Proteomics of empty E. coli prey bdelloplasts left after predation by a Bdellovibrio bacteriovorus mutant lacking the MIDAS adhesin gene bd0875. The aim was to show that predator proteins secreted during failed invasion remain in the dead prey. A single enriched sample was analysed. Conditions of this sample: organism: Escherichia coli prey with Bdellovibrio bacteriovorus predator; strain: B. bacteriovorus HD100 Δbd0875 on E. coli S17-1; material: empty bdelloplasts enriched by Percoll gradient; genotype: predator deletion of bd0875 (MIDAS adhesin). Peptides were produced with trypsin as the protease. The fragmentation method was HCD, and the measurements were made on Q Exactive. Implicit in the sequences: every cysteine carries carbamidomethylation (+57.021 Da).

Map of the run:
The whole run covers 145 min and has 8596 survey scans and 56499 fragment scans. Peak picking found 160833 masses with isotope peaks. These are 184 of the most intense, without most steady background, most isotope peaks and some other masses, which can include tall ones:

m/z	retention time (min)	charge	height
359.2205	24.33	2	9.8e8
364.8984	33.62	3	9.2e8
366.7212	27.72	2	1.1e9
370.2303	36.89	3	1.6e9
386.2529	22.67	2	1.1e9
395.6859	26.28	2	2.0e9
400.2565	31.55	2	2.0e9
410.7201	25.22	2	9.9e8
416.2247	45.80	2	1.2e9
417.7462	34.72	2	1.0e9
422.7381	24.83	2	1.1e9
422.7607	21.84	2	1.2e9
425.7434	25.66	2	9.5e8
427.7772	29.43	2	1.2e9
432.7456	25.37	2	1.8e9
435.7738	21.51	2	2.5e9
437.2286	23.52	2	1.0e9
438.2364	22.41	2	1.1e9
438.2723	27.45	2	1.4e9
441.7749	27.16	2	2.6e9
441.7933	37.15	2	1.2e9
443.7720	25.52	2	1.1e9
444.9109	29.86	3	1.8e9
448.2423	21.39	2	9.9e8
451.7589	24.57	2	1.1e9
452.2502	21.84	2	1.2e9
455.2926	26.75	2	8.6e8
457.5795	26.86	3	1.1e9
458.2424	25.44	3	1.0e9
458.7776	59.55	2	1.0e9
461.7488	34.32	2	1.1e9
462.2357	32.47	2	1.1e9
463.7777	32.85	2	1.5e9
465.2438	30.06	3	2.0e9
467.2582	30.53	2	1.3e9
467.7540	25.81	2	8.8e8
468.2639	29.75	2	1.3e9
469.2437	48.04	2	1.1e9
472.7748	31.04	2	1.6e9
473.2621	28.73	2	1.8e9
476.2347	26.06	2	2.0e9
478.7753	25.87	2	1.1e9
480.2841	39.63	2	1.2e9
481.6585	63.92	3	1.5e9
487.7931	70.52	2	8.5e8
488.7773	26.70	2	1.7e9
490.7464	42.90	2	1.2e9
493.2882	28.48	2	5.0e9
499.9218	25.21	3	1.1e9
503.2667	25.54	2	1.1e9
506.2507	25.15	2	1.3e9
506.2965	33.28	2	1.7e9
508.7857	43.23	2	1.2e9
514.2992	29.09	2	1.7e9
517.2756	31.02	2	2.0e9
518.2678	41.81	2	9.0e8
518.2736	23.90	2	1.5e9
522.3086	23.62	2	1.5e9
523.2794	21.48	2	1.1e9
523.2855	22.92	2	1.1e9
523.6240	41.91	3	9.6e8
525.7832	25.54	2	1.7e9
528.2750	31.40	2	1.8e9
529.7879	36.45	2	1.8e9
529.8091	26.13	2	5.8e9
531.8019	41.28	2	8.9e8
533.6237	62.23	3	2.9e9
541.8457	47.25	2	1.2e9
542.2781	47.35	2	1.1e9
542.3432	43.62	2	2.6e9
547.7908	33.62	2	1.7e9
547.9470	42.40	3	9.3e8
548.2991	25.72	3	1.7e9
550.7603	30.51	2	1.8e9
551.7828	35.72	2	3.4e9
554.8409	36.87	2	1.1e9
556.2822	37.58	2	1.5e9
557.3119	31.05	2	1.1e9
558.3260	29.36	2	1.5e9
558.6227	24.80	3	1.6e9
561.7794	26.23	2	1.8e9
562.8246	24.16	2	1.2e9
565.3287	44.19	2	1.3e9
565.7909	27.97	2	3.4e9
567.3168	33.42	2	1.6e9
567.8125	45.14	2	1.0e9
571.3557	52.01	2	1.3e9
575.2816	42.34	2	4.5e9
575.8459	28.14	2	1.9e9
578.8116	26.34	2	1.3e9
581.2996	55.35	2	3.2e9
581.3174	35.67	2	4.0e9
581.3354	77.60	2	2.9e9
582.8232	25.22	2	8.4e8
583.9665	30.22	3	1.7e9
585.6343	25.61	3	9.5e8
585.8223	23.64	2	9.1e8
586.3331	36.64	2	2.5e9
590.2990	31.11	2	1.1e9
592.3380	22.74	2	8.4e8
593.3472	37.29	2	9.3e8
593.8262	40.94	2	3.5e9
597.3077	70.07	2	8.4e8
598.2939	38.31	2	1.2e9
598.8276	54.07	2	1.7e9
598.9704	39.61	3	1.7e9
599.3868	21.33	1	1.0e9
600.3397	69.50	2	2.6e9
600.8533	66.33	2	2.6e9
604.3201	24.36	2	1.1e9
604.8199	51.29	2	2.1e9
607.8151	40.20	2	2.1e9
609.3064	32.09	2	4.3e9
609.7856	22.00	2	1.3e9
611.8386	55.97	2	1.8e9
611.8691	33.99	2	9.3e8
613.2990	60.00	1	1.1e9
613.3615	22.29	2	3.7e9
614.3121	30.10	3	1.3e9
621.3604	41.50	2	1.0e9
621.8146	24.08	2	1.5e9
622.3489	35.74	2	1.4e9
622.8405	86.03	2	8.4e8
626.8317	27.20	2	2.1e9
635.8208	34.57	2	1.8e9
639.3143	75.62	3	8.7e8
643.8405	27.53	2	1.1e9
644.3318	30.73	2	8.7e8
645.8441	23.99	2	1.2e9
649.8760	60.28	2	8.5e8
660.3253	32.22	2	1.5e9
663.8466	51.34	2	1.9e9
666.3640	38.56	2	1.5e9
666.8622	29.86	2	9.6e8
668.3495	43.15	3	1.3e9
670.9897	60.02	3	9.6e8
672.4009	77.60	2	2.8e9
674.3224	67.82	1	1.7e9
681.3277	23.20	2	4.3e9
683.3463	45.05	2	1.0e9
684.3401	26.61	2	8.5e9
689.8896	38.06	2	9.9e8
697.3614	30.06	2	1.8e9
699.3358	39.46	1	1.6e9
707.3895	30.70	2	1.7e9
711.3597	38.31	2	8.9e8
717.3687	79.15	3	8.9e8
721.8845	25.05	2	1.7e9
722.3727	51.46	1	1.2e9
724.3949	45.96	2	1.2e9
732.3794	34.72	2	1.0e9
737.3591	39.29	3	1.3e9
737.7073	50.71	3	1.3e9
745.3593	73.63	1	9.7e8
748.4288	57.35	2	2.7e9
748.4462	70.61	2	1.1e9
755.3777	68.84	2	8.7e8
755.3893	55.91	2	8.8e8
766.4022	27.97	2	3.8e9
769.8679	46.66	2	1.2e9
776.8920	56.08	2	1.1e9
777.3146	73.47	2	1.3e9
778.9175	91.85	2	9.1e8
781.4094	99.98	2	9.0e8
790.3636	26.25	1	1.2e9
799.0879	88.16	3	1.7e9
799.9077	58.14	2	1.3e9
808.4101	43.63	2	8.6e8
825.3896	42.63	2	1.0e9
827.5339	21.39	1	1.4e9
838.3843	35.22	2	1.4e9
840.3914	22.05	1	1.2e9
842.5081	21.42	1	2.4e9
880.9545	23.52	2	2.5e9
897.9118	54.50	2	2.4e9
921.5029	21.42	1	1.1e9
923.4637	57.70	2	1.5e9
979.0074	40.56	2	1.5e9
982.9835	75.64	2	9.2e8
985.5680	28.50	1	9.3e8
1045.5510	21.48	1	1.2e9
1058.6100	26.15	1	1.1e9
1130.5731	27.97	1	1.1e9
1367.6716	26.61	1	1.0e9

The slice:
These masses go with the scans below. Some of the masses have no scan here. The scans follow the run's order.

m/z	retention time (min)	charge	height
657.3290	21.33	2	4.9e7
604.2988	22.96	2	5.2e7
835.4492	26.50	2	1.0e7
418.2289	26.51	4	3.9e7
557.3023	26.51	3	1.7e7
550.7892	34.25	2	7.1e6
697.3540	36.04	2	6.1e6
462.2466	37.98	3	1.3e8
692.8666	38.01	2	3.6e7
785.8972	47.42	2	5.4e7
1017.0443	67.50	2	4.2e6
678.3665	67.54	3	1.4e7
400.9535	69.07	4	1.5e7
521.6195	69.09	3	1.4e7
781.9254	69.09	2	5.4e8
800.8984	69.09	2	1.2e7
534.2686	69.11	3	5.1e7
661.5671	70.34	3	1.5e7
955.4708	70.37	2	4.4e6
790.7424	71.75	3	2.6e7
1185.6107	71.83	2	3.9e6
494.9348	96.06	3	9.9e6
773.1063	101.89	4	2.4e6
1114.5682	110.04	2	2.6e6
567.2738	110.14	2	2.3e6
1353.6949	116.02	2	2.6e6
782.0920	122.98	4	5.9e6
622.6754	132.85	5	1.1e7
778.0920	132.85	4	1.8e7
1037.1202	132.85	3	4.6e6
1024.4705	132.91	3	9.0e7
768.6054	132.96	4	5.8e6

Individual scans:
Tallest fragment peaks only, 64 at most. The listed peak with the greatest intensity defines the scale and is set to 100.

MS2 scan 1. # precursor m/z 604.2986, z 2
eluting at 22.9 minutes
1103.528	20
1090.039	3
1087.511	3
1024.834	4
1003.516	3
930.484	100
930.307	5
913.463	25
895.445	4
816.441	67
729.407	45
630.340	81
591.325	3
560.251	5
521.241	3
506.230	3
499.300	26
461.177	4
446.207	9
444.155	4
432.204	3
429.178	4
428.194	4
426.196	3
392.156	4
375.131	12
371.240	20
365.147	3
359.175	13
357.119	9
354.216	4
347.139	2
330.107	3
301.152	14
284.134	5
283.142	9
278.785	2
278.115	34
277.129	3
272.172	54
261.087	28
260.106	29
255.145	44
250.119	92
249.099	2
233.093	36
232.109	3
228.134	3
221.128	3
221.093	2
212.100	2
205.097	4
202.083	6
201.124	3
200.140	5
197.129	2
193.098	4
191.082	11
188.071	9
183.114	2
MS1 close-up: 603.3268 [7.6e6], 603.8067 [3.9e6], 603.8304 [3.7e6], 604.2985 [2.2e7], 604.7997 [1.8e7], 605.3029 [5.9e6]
Annotation:
272.172 → y(2)
371.240 → y(3)
499.300 → y(4)
630.340 → y(5)
729.407 → y(6)
816.441 → y(7)
930.484 → y(8)
278.115 → b(2)
392.156 → b(3)
255.145 → y(2)-NH3
354.216 → y(3)-NH3
913.463 → y(8)-NH3
260.106 → b(2)-H2O
261.087 → b(2)-NH3
375.131 → b(3)-NH3
461.177 → b(4)-H2O
560.251 → b(5)-H2O
250.119 → a(2)
197.129 → int VP
200.140 → int QV-CO
202.083 → int NS
228.134 → int QV
283.142 → int NSV-H2O
301.152 → int NSV
359.175 → int VMQ
365.147 → int YNS
446.207 → int SVMQ
Proposed sequence: NYNSVMQVPR
Chance of being right: 99%
Other candidates: none found

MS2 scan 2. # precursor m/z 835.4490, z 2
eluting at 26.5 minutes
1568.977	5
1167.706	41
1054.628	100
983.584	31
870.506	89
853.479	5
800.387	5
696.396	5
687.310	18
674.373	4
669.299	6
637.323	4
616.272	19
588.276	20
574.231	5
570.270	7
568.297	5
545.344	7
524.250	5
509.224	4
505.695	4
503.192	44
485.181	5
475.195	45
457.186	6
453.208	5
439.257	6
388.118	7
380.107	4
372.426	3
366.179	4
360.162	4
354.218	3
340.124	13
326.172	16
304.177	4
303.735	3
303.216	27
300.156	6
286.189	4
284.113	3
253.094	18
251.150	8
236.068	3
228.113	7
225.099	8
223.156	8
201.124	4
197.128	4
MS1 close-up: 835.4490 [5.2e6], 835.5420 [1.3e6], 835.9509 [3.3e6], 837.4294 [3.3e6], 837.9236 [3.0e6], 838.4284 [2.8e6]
Annotation:
303.216 → y(2)
545.344 → y(4)
674.373 → y(5)
870.506 → y(7)
983.584 → y(8)
1054.628 → y(9)
1167.706 → y(10)
503.192 → b(4)
616.272 → b(5)
687.310 → b(6)
800.387 → b(7)
286.189 → y(2)-NH3
853.479 → y(7)-NH3
485.181 → b(4)-H2O
669.299 → b(6)-H2O
475.195 → a(4)
588.276 → a(5)
197.128 → int PV
223.156 → int HI-CO
225.099 → int DH-CO
251.150 → int HI
253.094 → int DH
326.172 → int PVE
340.124 → int SDH
366.179 → int DHI
439.257 → int LPVE
453.208 → int SDHI
568.297 → int PVEIE
696.396 → int PVEIEK
Proposed sequence: YSDHIALPVEIEKR
Chance of being right: 99%
Other candidates: none found

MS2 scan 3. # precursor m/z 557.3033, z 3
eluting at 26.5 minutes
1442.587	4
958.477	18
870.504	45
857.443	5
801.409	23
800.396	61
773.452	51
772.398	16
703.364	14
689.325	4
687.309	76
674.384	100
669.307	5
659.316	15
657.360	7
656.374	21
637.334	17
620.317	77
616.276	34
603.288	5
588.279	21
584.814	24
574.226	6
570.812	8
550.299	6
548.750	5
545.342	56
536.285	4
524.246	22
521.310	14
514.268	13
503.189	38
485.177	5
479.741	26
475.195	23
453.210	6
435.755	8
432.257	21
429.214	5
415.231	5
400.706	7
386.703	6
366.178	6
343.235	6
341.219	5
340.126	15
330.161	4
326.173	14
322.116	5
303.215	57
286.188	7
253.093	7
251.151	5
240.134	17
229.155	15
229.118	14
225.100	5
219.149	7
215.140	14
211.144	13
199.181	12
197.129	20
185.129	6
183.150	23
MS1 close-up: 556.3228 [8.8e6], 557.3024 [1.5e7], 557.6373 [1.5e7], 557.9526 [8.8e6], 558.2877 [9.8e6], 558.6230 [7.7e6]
Same neutral mass as scan 2, at another charge and at about the same time. The peaks in common include scan 2's b(4), b(5), b(6), b(7), y(2), y(4), y(5) and y(7).
Annotation:
303.215 → y(2)
432.257 → y(3)
545.342 → y(4)
674.384 → y(5)
773.452 → y(6)
870.504 → y(7)
435.755 → y(7)^2
503.189 → b(4)
616.276 → b(5)
687.309 → b(6)
800.396 → b(7)
400.706 → b(7)^2
286.188 → y(2)-NH3
415.231 → y(3)-NH3
656.374 → y(5)-H2O
657.360 → y(5)-NH3
485.177 → b(4)-H2O
669.307 → b(6)-H2O
475.195 → a(4)
588.279 → a(5)
659.316 → a(6)
772.398 → a(7)
183.150 → int LP-CO
185.129 → int IA
197.129 → int PV
211.144 → int LP
225.100 → int DH-CO
229.118 → int VE
251.151 → int HI
253.093 → int DH
322.116 → int SDH-H2O
326.173 → int PVE
340.126 → int SDH
366.178 → int DHI
453.210 → int SDHI
Proposed sequence: YSDHIALPVEIEKR
Chance of being right: 99%
Other candidates: none found

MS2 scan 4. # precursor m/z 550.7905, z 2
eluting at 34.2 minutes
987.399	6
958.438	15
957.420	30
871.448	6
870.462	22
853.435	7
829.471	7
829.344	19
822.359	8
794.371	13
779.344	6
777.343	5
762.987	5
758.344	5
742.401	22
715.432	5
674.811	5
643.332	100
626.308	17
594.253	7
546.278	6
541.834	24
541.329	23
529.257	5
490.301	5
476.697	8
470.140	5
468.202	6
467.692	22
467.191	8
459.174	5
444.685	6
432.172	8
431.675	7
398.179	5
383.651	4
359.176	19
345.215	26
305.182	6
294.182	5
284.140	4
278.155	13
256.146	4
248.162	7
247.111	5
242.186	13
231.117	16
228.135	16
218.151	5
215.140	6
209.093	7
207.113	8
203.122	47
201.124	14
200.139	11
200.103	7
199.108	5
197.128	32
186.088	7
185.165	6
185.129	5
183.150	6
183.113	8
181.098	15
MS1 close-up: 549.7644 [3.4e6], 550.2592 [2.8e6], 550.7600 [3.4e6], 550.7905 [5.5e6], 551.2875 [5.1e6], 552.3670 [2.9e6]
Annotation:
546.278 → y(4)
643.332 → y(5)
742.401 → y(6)
870.462 → y(7)
231.117 → b(2)
359.176 → b(3)
529.257 → y(4)-NH3
626.308 → y(5)-NH3
853.435 → y(7)-NH3
203.122 → a(2)
Proposed sequence: MVQVPWNAR
Chance of being right: 98%
Other candidates: none found

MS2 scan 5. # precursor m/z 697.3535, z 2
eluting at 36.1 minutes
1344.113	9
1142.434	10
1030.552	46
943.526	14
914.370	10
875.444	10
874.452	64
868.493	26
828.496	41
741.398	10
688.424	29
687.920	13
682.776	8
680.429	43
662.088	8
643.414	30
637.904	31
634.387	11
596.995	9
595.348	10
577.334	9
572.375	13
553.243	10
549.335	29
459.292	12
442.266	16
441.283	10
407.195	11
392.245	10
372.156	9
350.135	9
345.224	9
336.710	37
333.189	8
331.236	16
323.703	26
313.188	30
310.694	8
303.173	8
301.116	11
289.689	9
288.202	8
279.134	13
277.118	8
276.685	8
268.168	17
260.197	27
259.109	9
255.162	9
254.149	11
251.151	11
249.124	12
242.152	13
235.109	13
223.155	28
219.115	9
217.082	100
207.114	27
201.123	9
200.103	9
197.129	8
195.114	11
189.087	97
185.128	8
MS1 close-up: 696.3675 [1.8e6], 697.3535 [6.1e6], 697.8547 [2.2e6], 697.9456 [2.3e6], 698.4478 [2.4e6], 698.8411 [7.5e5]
Annotation:
260.197 → y(2)
331.236 → y(3)
459.292 → y(4)
572.375 → y(5)
643.414 → y(6)
828.496 → y(8)
943.526 → y(9)
1030.552 → y(10)
217.082 → b(2)
441.283 → y(4)-H2O
442.266 → y(4)-NH3
189.087 → a(2)
301.116 → int DGQ
313.188 → int QAL
350.135 → int FSD
Proposed sequence: SEFSDGQALQALK
Chance of being right: 99%
Other candidates: none found

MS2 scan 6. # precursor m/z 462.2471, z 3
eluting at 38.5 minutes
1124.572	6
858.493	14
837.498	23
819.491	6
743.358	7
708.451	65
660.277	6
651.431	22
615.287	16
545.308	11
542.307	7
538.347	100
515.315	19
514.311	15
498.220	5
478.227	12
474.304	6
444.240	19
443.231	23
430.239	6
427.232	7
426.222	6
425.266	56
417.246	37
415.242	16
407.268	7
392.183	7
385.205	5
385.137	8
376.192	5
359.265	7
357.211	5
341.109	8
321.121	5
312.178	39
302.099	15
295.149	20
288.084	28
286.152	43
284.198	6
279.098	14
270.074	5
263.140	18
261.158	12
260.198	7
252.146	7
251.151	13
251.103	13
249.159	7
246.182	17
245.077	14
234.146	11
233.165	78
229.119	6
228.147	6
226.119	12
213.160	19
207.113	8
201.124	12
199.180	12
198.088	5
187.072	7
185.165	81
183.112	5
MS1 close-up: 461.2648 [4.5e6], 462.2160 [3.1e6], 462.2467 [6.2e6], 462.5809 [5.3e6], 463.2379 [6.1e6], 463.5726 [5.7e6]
Annotation:
312.178 → y(2)
425.266 → y(3)
538.347 → y(4)
651.431 → y(5)
708.451 → y(6)
837.498 → y(7)
1124.572 → y(10)
261.158 → b(2)
376.192 → b(3)
295.149 → y(2)-NH3
819.491 → y(7)-H2O
233.165 → a(2)
284.198 → int GIL
288.084 → int DGD
302.099 → int GDE
Proposed sequence: FIDGDEGILLHR
Chance of being right: 99%
Other candidates: none found

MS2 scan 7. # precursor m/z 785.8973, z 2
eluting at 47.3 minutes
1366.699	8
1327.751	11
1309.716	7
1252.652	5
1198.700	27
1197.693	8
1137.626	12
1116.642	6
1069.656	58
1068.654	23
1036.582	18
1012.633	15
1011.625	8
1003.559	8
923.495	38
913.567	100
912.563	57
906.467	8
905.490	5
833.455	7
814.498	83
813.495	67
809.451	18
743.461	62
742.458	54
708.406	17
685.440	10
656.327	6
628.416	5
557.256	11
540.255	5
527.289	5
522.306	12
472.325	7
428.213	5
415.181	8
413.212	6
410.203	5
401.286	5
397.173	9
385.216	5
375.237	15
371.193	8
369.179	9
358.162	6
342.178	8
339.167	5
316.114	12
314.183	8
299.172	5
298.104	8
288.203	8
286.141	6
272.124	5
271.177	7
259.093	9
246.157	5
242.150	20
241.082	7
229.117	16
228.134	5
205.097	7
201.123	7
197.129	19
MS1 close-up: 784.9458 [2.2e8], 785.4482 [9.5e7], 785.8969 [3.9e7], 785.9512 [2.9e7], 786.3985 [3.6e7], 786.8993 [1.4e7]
Annotation:
246.157 → y(2)
522.306 → y(4)
708.406 → y(6)
809.451 → y(7)
923.495 → y(8)
1036.582 → y(9)
1137.626 → y(10)
1252.652 → y(11)
1366.699 → y(13)
205.097 → b(2)
905.490 → y(8)-H2O
906.467 → y(8)-NH3
Proposed sequence: GFGGDTLNTSVYIAR
Chance of being right: 90%
Other candidates: none found

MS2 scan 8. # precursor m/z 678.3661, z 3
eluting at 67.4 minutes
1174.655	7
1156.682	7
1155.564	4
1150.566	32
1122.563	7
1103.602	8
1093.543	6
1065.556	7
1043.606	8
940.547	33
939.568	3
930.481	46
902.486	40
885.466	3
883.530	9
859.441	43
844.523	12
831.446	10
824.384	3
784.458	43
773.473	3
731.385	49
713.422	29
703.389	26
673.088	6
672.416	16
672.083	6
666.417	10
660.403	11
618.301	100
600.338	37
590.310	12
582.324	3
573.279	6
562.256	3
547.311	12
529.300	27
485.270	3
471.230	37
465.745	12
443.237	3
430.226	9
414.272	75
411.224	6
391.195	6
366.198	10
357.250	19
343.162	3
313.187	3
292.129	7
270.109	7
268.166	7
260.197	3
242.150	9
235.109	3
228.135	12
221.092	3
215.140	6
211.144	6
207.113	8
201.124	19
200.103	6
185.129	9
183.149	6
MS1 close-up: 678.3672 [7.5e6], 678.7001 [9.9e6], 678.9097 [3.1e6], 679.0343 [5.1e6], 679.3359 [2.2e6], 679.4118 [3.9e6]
Annotation:
260.197 → y(2)
357.250 → y(3)
414.272 → y(4)
529.300 → y(5)
600.338 → y(6)
713.422 → y(7)
784.458 → y(8)
883.530 → y(9)
940.547 → y(10)
1103.602 → y(11)
1174.655 → y(12)
471.230 → b(4)
618.301 → b(5)
731.385 → b(6)
366.198 → b(6)^2
859.441 → b(7)
430.226 → b(7)^2
930.481 → b(8)
465.745 → b(8)^2
1093.543 → b(9)
1150.566 → b(10)
582.324 → y(6)-H2O
443.237 → a(4)
590.310 → a(5)
703.389 → a(6)
831.446 → a(7)
902.486 → a(8)
1065.556 → a(9)
183.149 → int PL-CO
185.129 → int AI
200.103 → int QA
207.113 → int AY-CO
211.144 → int PL
221.092 → int YG
228.135 → int GVA
235.109 → int AY
242.150 → int LQ
268.166 → int GPL
270.109 → int DGP
292.129 → int AYG
313.187 → int LQA
Proposed sequence: RNAEFLQAYGVAIADGPLK
Chance of being right: 99%
Other candidates: none found

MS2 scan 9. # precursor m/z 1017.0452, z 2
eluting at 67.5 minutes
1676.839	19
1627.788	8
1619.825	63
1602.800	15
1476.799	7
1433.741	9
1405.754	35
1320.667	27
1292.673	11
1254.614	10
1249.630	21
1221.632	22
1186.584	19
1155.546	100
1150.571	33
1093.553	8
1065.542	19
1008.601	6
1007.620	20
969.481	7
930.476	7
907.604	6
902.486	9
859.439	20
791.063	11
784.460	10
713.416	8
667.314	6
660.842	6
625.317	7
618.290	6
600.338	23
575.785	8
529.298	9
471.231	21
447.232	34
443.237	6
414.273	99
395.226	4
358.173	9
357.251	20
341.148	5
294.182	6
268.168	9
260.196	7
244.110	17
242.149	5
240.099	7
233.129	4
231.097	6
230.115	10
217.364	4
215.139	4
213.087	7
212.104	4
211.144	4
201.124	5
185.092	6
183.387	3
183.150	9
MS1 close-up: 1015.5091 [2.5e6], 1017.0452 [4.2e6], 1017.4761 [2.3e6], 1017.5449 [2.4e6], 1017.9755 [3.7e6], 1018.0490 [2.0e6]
Same neutral mass as scan 8, in a different charge state and at about the same time. The peaks in common include scan 8's b(10), y(2), y(3), y(4), y(5), y(6), y(7) and y(8).
Annotation:
260.196 → y(2)
357.251 → y(3)
414.273 → y(4)
529.298 → y(5)
600.338 → y(6)
713.416 → y(7)
784.460 → y(8)
471.231 → b(4)
618.290 → b(5)
859.439 → b(7)
930.476 → b(8)
1093.553 → b(9)
1150.571 → b(10)
575.785 → b(10)^2
1249.630 → b(11)
625.317 → b(11)^2
1320.667 → b(12)
660.842 → b(12)^2
1433.741 → b(13)
1619.825 → b(15)
1676.839 → b(16)
1602.800 → b(15)-NH3
443.237 → a(4)
902.486 → a(8)
1065.542 → a(9)
1221.632 → a(11)
1292.673 → a(12)
1405.754 → a(13)
183.150 → int PL-CO
211.144 → int PL
242.149 → int LQ
268.168 → int GPL
341.148 → int ADGP
Proposed sequence: RNAEFLQAYGVAIADGPLK
Chance of being right: 99%
Other candidates: none found

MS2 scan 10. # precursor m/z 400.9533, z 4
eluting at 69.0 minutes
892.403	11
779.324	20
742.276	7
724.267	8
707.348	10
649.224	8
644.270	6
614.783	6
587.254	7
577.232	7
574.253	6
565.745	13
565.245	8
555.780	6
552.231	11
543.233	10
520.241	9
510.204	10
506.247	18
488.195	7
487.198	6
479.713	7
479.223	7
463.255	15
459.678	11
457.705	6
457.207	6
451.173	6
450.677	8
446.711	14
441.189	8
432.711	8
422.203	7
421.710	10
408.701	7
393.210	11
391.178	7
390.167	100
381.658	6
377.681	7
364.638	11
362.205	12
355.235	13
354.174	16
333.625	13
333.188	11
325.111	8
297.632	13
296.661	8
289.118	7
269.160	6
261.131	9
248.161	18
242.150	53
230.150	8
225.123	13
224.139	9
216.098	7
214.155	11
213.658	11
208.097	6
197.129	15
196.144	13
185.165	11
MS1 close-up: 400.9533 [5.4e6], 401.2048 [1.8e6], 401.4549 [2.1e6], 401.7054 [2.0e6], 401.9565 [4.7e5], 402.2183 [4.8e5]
Annotation:
248.161 → y(2)
362.205 → y(3)
463.255 → y(4)
574.253 → y(10)^2
242.150 → b(2)
355.235 → b(3)
779.324 → b(7)
892.403 → b(8)
230.150 → y(2)-H2O
565.245 → y(10)-H2O^2
565.745 → y(10)-NH3^2
614.783 → y(11)-H2O^2
224.139 → b(2)-H2O
225.123 → b(2)-NH3
214.155 → a(2)
Proposed sequence: IQLVGDDLFVTNTK plus a calcium ion in place of two protons (+37.947 Da), site not determined
Chance of being right: 90%
Other candidates: none found

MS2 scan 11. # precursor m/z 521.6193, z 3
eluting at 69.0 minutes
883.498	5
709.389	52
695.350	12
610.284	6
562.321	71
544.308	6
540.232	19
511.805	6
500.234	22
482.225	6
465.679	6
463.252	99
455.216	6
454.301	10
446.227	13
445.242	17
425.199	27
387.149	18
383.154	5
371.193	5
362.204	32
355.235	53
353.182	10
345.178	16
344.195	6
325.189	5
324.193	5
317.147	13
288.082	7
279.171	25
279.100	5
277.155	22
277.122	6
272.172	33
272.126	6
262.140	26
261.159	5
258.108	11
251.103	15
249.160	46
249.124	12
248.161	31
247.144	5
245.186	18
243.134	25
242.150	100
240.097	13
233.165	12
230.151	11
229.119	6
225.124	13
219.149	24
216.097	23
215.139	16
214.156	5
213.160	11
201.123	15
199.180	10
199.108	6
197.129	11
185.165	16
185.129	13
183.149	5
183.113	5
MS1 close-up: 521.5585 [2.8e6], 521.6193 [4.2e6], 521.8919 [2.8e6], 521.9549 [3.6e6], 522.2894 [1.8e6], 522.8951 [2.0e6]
Compared with scan 10, the neutral mass is about 37.95 Da lighter. The peaks in common include that scan's b(2), b(3), y(2), y(3) and y(4).
Annotation:
248.161 → y(2)
362.204 → y(3)
463.252 → y(4)
562.321 → y(5)
709.389 → y(6)
242.150 → b(2)
355.235 → b(3)
454.301 → b(4)
230.151 → y(2)-H2O
344.195 → y(3)-H2O
345.178 → y(3)-NH3
445.242 → y(4)-H2O
446.227 → y(4)-NH3
544.308 → y(5)-H2O
225.124 → b(2)-NH3
214.156 → a(2)
183.113 → int VT-H2O
185.165 → int LV-CO
201.123 → int VT
213.160 → int LV
216.097 → int TN
219.149 → int FV-CO
229.119 → int DL
233.165 → int LF-CO
247.144 → int FV
261.159 → int LF
272.126 → int VGD
288.082 → int GDD
317.147 → int TNT
387.149 → int VGDD
Proposed sequence: IQLVGDDLFVTNTK
Chance of being right: 99%
Other candidates: none found

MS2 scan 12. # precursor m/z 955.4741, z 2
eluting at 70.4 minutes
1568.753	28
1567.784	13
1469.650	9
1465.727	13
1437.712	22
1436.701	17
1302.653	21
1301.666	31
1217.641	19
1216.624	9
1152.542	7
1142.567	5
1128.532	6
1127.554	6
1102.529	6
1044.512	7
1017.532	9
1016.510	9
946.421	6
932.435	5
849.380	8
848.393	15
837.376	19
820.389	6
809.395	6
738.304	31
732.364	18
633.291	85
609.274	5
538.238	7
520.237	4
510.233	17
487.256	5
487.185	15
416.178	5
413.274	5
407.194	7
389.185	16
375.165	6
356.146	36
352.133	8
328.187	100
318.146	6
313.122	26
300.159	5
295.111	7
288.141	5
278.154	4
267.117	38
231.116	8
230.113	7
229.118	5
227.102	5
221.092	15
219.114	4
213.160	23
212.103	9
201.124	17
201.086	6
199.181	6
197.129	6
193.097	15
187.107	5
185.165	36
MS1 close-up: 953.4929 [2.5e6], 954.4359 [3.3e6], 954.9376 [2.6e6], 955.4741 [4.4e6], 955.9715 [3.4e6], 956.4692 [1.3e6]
Annotation:
278.154 → y(2)
407.194 → y(3)
633.291 → y(5)
732.364 → y(6)
932.435 → y(8)
1152.542 → y(10)
1469.650 → y(13)
849.380 → y(15)^2
213.160 → b(2)
328.187 → b(3)
389.185 → y(3)-H2O
185.165 → a(2)
318.146 → int PGY
356.146 → int PEE
375.165 → int PGYG
487.185 → int PEEM
Proposed sequence: LVDLPGYGYAEVPEEMK
Chance of being right: 90%
Other candidates: none found

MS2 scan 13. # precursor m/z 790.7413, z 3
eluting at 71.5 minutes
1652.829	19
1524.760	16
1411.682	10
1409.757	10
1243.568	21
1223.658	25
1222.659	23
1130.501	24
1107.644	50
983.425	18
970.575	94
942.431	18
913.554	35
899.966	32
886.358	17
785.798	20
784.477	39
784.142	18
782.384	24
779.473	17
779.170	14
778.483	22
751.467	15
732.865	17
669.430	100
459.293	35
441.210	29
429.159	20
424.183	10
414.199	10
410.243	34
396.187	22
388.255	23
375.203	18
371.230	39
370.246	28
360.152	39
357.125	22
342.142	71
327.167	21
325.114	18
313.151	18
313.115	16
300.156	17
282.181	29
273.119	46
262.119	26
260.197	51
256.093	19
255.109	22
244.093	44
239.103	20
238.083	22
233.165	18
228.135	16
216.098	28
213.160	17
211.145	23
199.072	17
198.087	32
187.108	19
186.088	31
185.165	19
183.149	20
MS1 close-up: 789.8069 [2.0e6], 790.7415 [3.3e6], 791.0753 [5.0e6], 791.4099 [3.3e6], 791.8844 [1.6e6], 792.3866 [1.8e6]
Annotation:
260.197 → y(2)
388.255 → y(3)
459.293 → y(4)
669.430 → y(6)
913.554 → y(8)
970.575 → y(9)
1107.644 → y(10)
1222.659 → y(11)
899.966 → y(16)^2
273.119 → b(3)
360.152 → b(4)
370.246 → y(3)-H2O
371.230 → y(3)-NH3
255.109 → b(3)-H2O
256.093 → b(3)-NH3
342.142 → b(4)-H2O
441.210 → b(5)-H2O
183.149 → int PL-CO
185.165 → int VI-CO
186.088 → int GQ
187.108 → int SV
198.087 → int QS-H2O
211.145 → int PL
213.160 → int VI
216.098 → int QS
244.093 → int NE
262.119 → int FN
282.181 → int PLA
375.203 → int IFN
410.243 → int PLAQ
1223.658 → y(11) iso1
Proposed sequence: SGQSVIFNESVDHGPFPLAQLK
Chance of being right: 98%
Other candidates: none found

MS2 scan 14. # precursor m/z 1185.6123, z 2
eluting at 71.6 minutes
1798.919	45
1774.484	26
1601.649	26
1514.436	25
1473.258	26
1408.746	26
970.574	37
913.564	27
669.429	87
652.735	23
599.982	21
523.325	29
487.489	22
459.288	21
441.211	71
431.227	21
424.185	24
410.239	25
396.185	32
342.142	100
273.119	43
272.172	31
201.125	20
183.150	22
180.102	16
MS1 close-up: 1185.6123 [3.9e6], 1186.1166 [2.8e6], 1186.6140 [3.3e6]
Same neutral mass as scan 13, at another charge and at about the same time. The peaks in common include that scan's b(3), y(4), y(6), y(8) and y(9).
Annotation:
459.288 → y(4)
669.429 → y(6)
913.564 → y(8)
970.574 → y(9)
1408.746 → y(13)
1798.919 → y(16)
273.119 → b(3)
342.142 → b(4)-H2O
441.211 → b(5)-H2O
410.239 → int PLAQ
523.325 → int PLAQL
Proposed sequence: SGQSVIFNESVDHGPFPLAQLK
Chance of being right: 90%
Other candidates: none found

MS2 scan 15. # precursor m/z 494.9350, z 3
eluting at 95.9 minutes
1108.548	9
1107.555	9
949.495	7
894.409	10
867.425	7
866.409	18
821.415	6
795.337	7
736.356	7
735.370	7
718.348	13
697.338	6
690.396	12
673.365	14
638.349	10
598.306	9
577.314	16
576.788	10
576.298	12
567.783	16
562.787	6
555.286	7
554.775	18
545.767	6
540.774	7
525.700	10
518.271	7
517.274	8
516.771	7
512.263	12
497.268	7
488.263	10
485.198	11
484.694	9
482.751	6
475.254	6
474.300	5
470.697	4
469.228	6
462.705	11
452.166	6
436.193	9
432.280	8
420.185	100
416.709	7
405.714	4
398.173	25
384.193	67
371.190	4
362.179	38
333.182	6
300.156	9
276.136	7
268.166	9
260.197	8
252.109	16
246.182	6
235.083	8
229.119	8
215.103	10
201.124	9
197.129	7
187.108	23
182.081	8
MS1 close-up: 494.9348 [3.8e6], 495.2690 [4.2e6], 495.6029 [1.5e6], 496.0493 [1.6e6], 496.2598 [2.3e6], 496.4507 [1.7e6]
Annotation: no ion series assigned
Proposed sequence: no reliable match

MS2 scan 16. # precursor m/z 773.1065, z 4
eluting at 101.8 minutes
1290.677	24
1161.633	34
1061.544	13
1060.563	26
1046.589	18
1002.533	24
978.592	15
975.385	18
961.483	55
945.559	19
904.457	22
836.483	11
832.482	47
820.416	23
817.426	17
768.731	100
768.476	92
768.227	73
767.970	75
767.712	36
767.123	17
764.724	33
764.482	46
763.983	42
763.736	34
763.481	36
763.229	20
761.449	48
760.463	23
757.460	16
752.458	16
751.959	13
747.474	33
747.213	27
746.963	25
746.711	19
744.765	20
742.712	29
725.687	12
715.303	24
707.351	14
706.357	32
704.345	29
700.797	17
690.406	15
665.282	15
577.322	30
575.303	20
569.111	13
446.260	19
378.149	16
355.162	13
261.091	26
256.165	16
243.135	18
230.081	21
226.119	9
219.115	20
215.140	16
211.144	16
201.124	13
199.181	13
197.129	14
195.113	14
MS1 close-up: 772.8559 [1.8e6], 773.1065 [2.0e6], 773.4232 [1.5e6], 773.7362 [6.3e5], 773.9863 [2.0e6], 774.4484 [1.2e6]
Annotation:
446.260 → y(4)
575.303 → y(5)
704.345 → y(6)
817.426 → y(7)
904.457 → y(8)
961.483 → y(9)
Proposed sequence: GIMEGEYDHLPEQAFYM[Oxidation]VGSIEEAVEK selected as M+2
Chance of being right: 45%
Other candidates: GIM[Oxidation]EGEYDHLPEQAFYMVGSIEEAVEK selected as M+2 (40%)
Too few site-determining ions to place the modification firmly.

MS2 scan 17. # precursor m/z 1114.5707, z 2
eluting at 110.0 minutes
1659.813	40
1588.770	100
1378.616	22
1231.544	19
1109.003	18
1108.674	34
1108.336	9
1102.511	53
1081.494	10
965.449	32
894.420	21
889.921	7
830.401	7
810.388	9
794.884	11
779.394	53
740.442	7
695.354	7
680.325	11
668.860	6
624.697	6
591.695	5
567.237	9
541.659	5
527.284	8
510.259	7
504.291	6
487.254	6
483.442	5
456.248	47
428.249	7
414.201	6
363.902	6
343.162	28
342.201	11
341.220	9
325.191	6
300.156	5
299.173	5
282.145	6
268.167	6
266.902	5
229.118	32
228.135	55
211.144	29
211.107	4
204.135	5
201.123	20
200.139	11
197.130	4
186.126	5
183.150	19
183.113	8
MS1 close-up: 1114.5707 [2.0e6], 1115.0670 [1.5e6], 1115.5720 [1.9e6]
Annotation:
567.237 → y(4)
680.325 → y(5)
779.394 → y(6)
894.420 → y(7)
965.449 → y(8)
1102.511 → y(9)
1231.544 → y(10)
1378.616 → y(11)
1588.770 → y(13)
794.884 → y(13)^2
1659.813 → y(14)
830.401 → y(14)^2
229.118 → b(2)
342.201 → b(3)
456.248 → b(4)
211.107 → b(2)-H2O
201.123 → a(2)
428.249 → a(4)
183.150 → int PL-CO
200.139 → int IN-CO
211.144 → int PL
228.135 → int IN
299.173 → int NIA
341.220 → int INI
343.162 → int DIN
487.254 → int PLFE
695.354 → int PLFEHA
Proposed sequence: IDINIAPLFEHADVLMCTR
Chance of being right: 99%
Other candidates: none found

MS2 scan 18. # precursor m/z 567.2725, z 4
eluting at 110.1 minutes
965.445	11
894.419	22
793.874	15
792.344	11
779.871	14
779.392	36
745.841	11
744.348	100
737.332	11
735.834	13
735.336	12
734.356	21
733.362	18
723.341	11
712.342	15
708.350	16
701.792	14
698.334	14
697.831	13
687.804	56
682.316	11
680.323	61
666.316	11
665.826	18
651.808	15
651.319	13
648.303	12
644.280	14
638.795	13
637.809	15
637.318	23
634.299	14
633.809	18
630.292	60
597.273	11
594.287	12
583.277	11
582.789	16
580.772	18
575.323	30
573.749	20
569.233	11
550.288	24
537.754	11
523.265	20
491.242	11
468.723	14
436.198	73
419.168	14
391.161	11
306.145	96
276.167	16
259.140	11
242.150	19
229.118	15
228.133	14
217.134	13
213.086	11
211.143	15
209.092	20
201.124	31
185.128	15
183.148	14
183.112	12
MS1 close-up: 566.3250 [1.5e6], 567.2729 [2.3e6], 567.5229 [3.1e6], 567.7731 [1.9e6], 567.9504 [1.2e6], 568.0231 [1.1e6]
Annotation:
276.167 → y(2)
436.198 → y(3)
680.323 → y(5)
779.392 → y(6)
894.419 → y(7)
651.319 → b(11)^2
744.348 → b(13)^2
793.874 → b(14)^2
259.140 → y(2)-NH3
419.168 → y(3)-NH3
735.336 → b(13)-H2O^2
735.834 → b(13)-NH3^2
Proposed sequence: IDINIAPLFEHADVLMCTR, carrying a calcium ion in place of two protons (+37.947 Da) at an undetermined site
Chance of being right: 40%
Other candidates: other (60%)

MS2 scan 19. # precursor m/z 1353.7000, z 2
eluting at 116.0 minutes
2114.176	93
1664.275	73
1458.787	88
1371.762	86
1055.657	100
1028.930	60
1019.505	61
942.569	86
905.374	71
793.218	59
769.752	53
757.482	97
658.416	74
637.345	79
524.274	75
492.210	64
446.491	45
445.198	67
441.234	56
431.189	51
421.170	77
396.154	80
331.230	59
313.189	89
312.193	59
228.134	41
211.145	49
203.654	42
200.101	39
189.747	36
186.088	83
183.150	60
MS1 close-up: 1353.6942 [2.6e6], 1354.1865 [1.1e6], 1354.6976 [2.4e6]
Annotation:
331.230 → y(3)
658.416 → y(6)
757.482 → y(7)
942.569 → y(9)
1055.657 → y(10)
1371.762 → y(14)
1458.787 → y(15)
431.189 → b(5)
312.193 → int PIT
441.234 → int PITE
Proposed sequence: STNAGYPITETLSGSGDLGQVLVDAIK
Chance of being right: 90%
Other candidates: none found

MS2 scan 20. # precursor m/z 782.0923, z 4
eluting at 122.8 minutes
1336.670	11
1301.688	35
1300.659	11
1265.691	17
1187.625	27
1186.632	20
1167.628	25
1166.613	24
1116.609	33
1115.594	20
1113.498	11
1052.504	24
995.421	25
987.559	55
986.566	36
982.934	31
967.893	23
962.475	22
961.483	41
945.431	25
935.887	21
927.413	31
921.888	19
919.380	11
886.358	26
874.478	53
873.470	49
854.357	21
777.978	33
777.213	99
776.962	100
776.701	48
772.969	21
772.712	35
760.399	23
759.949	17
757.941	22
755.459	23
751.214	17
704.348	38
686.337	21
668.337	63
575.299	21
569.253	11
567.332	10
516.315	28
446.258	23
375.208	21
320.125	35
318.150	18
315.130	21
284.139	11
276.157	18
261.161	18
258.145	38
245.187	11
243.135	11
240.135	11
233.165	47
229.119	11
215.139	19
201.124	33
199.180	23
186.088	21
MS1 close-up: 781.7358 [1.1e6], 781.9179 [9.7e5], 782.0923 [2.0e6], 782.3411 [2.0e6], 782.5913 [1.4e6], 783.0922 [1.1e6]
Annotation:
276.157 → y(2)
446.258 → y(4)
575.299 → y(5)
704.348 → y(6)
961.483 → y(9)
982.934 → y(17)^2
318.150 → b(3)
886.358 → b(15)^2
967.893 → b(16)^2
258.145 → y(2)-H2O
686.337 → y(6)-H2O
1336.670 → y(12)-H2O
Proposed sequence: GIM[Oxidation]EGEYDHLPEQAFYMVGSIEEAVEK with a calcium ion in place of two protons (+37.947 Da); the site is not settled
Chance of being right: 40%
Other candidates: other (60%)

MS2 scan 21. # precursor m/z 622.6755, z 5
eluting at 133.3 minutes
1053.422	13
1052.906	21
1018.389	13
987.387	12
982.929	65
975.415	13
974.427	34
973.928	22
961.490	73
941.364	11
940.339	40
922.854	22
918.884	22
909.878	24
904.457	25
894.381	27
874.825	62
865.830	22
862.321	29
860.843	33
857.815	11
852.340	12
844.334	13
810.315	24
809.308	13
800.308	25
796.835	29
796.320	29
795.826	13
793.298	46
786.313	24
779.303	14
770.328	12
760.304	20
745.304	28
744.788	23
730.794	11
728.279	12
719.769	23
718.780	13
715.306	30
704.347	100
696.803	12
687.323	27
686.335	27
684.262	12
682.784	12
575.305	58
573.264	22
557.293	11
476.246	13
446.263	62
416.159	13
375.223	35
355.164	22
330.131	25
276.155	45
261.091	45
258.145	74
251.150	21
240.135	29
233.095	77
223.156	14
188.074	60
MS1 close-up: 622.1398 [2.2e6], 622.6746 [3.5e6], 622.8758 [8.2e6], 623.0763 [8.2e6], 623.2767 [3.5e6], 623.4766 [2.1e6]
Annotation: no ion series assigned
Proposed sequence: unknown

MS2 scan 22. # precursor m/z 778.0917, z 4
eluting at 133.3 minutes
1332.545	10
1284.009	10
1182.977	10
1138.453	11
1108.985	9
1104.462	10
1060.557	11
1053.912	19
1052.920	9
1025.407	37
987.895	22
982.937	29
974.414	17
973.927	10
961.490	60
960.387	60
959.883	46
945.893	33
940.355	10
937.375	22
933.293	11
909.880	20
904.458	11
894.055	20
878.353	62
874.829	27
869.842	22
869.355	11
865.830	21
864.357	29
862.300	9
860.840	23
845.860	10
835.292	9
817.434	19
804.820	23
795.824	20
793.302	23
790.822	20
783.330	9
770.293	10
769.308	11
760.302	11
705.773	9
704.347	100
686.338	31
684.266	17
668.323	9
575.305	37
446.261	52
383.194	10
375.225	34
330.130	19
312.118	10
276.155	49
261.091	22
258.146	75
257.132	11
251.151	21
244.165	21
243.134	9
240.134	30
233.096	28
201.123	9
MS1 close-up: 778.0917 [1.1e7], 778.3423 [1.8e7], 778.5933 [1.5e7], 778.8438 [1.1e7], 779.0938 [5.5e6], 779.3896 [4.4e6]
Annotation:
276.155 → y(2)
375.225 → y(3)
446.261 → y(4)
575.305 → y(5)
704.347 → y(6)
817.434 → y(7)
904.458 → y(8)
961.490 → y(9)
1060.557 → y(10)
982.937 → y(17)^2
769.308 → b(13)^2
804.820 → b(14)^2
878.353 → b(15)^2
959.883 → b(16)^2
1025.407 → b(17)^2
1332.545 → b(23)^2
258.146 → y(2)-H2O
686.338 → y(6)-H2O
973.927 → y(17)-H2O^2
974.414 → y(17)-NH3^2
760.302 → b(13)-H2O^2
795.824 → b(14)-H2O^2
869.355 → b(15)-H2O^2
869.842 → b(15)-NH3^2
1138.453 → b(20)-NH3^2
201.123 → int SI
233.096 → int ME-CO
243.134 → int IE
251.151 → int HL
261.091 → int ME
312.118 → int EEA-H2O
330.130 → int EEA
960.387 → b(16)^2 iso1
Proposed sequence: GIMEGEYDHLPEQAFYMVGSIEEAVEK with a calcium ion in place of two protons (+37.947 Da); the site is not settled
Chance of being right: 90%
Other candidates: none found

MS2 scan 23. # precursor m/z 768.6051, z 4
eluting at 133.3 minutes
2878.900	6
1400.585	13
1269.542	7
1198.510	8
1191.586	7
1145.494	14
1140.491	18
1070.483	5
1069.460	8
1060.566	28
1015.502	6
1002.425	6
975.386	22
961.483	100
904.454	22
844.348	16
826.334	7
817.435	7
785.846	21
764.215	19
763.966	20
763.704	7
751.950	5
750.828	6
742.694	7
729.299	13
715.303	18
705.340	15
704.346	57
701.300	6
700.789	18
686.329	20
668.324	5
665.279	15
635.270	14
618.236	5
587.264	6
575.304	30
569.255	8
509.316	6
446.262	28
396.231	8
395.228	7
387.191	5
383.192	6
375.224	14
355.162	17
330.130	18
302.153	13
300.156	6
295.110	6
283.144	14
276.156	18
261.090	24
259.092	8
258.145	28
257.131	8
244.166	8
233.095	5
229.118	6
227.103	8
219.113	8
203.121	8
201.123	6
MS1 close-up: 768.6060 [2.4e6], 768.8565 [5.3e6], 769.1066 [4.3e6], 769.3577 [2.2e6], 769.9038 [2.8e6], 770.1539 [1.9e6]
Against scan 22, this peptide measures about 37.95 Da lighter. Recurring here: that scan's y(2), y(3), y(4), y(5), y(6), y(7), y(8) and y(9). Shifted by that mass, divided by the ion's charge: that scan's b(14)^2 to 785.846.
Annotation:
276.156 → y(2)
375.224 → y(3)
446.262 → y(4)
575.304 → y(5)
704.346 → y(6)
817.435 → y(7)
904.454 → y(8)
961.483 → y(9)
1191.586 → y(11)
302.153 → b(3)
1145.494 → b(10)
785.846 → b(14)^2
258.145 → y(2)-H2O
686.329 → y(6)-H2O
201.123 → int SI
219.113 → int AF
227.103 → int PE
229.118 → int VE
233.095 → int ME-CO
259.092 → int EE
261.090 → int ME
295.110 → int YM
300.156 → int EAV
330.130 → int EEA
355.162 → int PEQ
Proposed sequence: GIMEGEYDHLPEQAFYMVGSIEEAVEK
Chance of being right: 99%
Other candidates: none found

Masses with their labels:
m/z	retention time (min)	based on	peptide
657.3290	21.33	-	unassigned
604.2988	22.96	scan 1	NYNSVMQVPR
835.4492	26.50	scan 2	YSDHIALPVEIEKR
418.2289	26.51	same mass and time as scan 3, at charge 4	YSDHIALPVEIEKR
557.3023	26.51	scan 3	YSDHIALPVEIEKR
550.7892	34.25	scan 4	MVQVPWNAR
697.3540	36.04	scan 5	SEFSDGQALQALK
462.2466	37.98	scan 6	FIDGDEGILLHR
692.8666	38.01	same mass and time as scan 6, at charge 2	FIDGDEGILLHR
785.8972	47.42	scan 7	GFGGDTLNTSVYIAR
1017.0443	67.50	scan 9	RNAEFLQAYGVAIADGPLK
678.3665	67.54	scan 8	RNAEFLQAYGVAIADGPLK
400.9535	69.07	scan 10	IQLVGDDLFVTNTK and a calcium ion in place of two protons (+37.947 Da), position not fixed by the fragments
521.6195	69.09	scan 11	IQLVGDDLFVTNTK
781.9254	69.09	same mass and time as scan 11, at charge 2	IQLVGDDLFVTNTK
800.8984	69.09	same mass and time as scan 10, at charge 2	IQLVGDDLFVTNTK plus a calcium ion in place of two protons (+37.947 Da), site not determined
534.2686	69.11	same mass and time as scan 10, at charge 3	IQLVGDDLFVTNTK plus a calcium ion in place of two protons (+37.947 Da), site not determined
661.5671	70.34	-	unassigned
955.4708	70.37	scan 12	LVDLPGYGYAEVPEEMK
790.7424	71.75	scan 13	SGQSVIFNESVDHGPFPLAQLK
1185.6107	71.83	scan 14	SGQSVIFNESVDHGPFPLAQLK
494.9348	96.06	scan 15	unassigned
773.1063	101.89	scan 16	GIMEGEYDHLPEQAFYM[Oxidation]VGSIEEAVEK selected as M+2 (site uncertain)
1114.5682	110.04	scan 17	IDINIAPLFEHADVLMCTR
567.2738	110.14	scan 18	IDINIAPLFEHADVLMCTR with a calcium ion in place of two protons (+37.947 Da) (unlocalised) (only a guess)
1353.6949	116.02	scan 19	STNAGYPITETLSGSGDLGQVLVDAIK
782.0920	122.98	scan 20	GIM[Oxidation]EGEYDHLPEQAFYMVGSIEEAVEK and a calcium ion in place of two protons (+37.947 Da), position not fixed by the fragments (only a guess)
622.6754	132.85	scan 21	unassigned
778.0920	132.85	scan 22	GIMEGEYDHLPEQAFYMVGSIEEAVEK, carrying a calcium ion in place of two protons (+37.947 Da) at an undetermined site
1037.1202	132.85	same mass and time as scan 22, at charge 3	GIMEGEYDHLPEQAFYMVGSIEEAVEK plus a calcium ion in place of two protons (+37.947 Da), site not determined
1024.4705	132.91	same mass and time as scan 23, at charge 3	GIMEGEYDHLPEQAFYMVGSIEEAVEK
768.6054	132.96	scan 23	GIMEGEYDHLPEQAFYMVGSIEEAVEK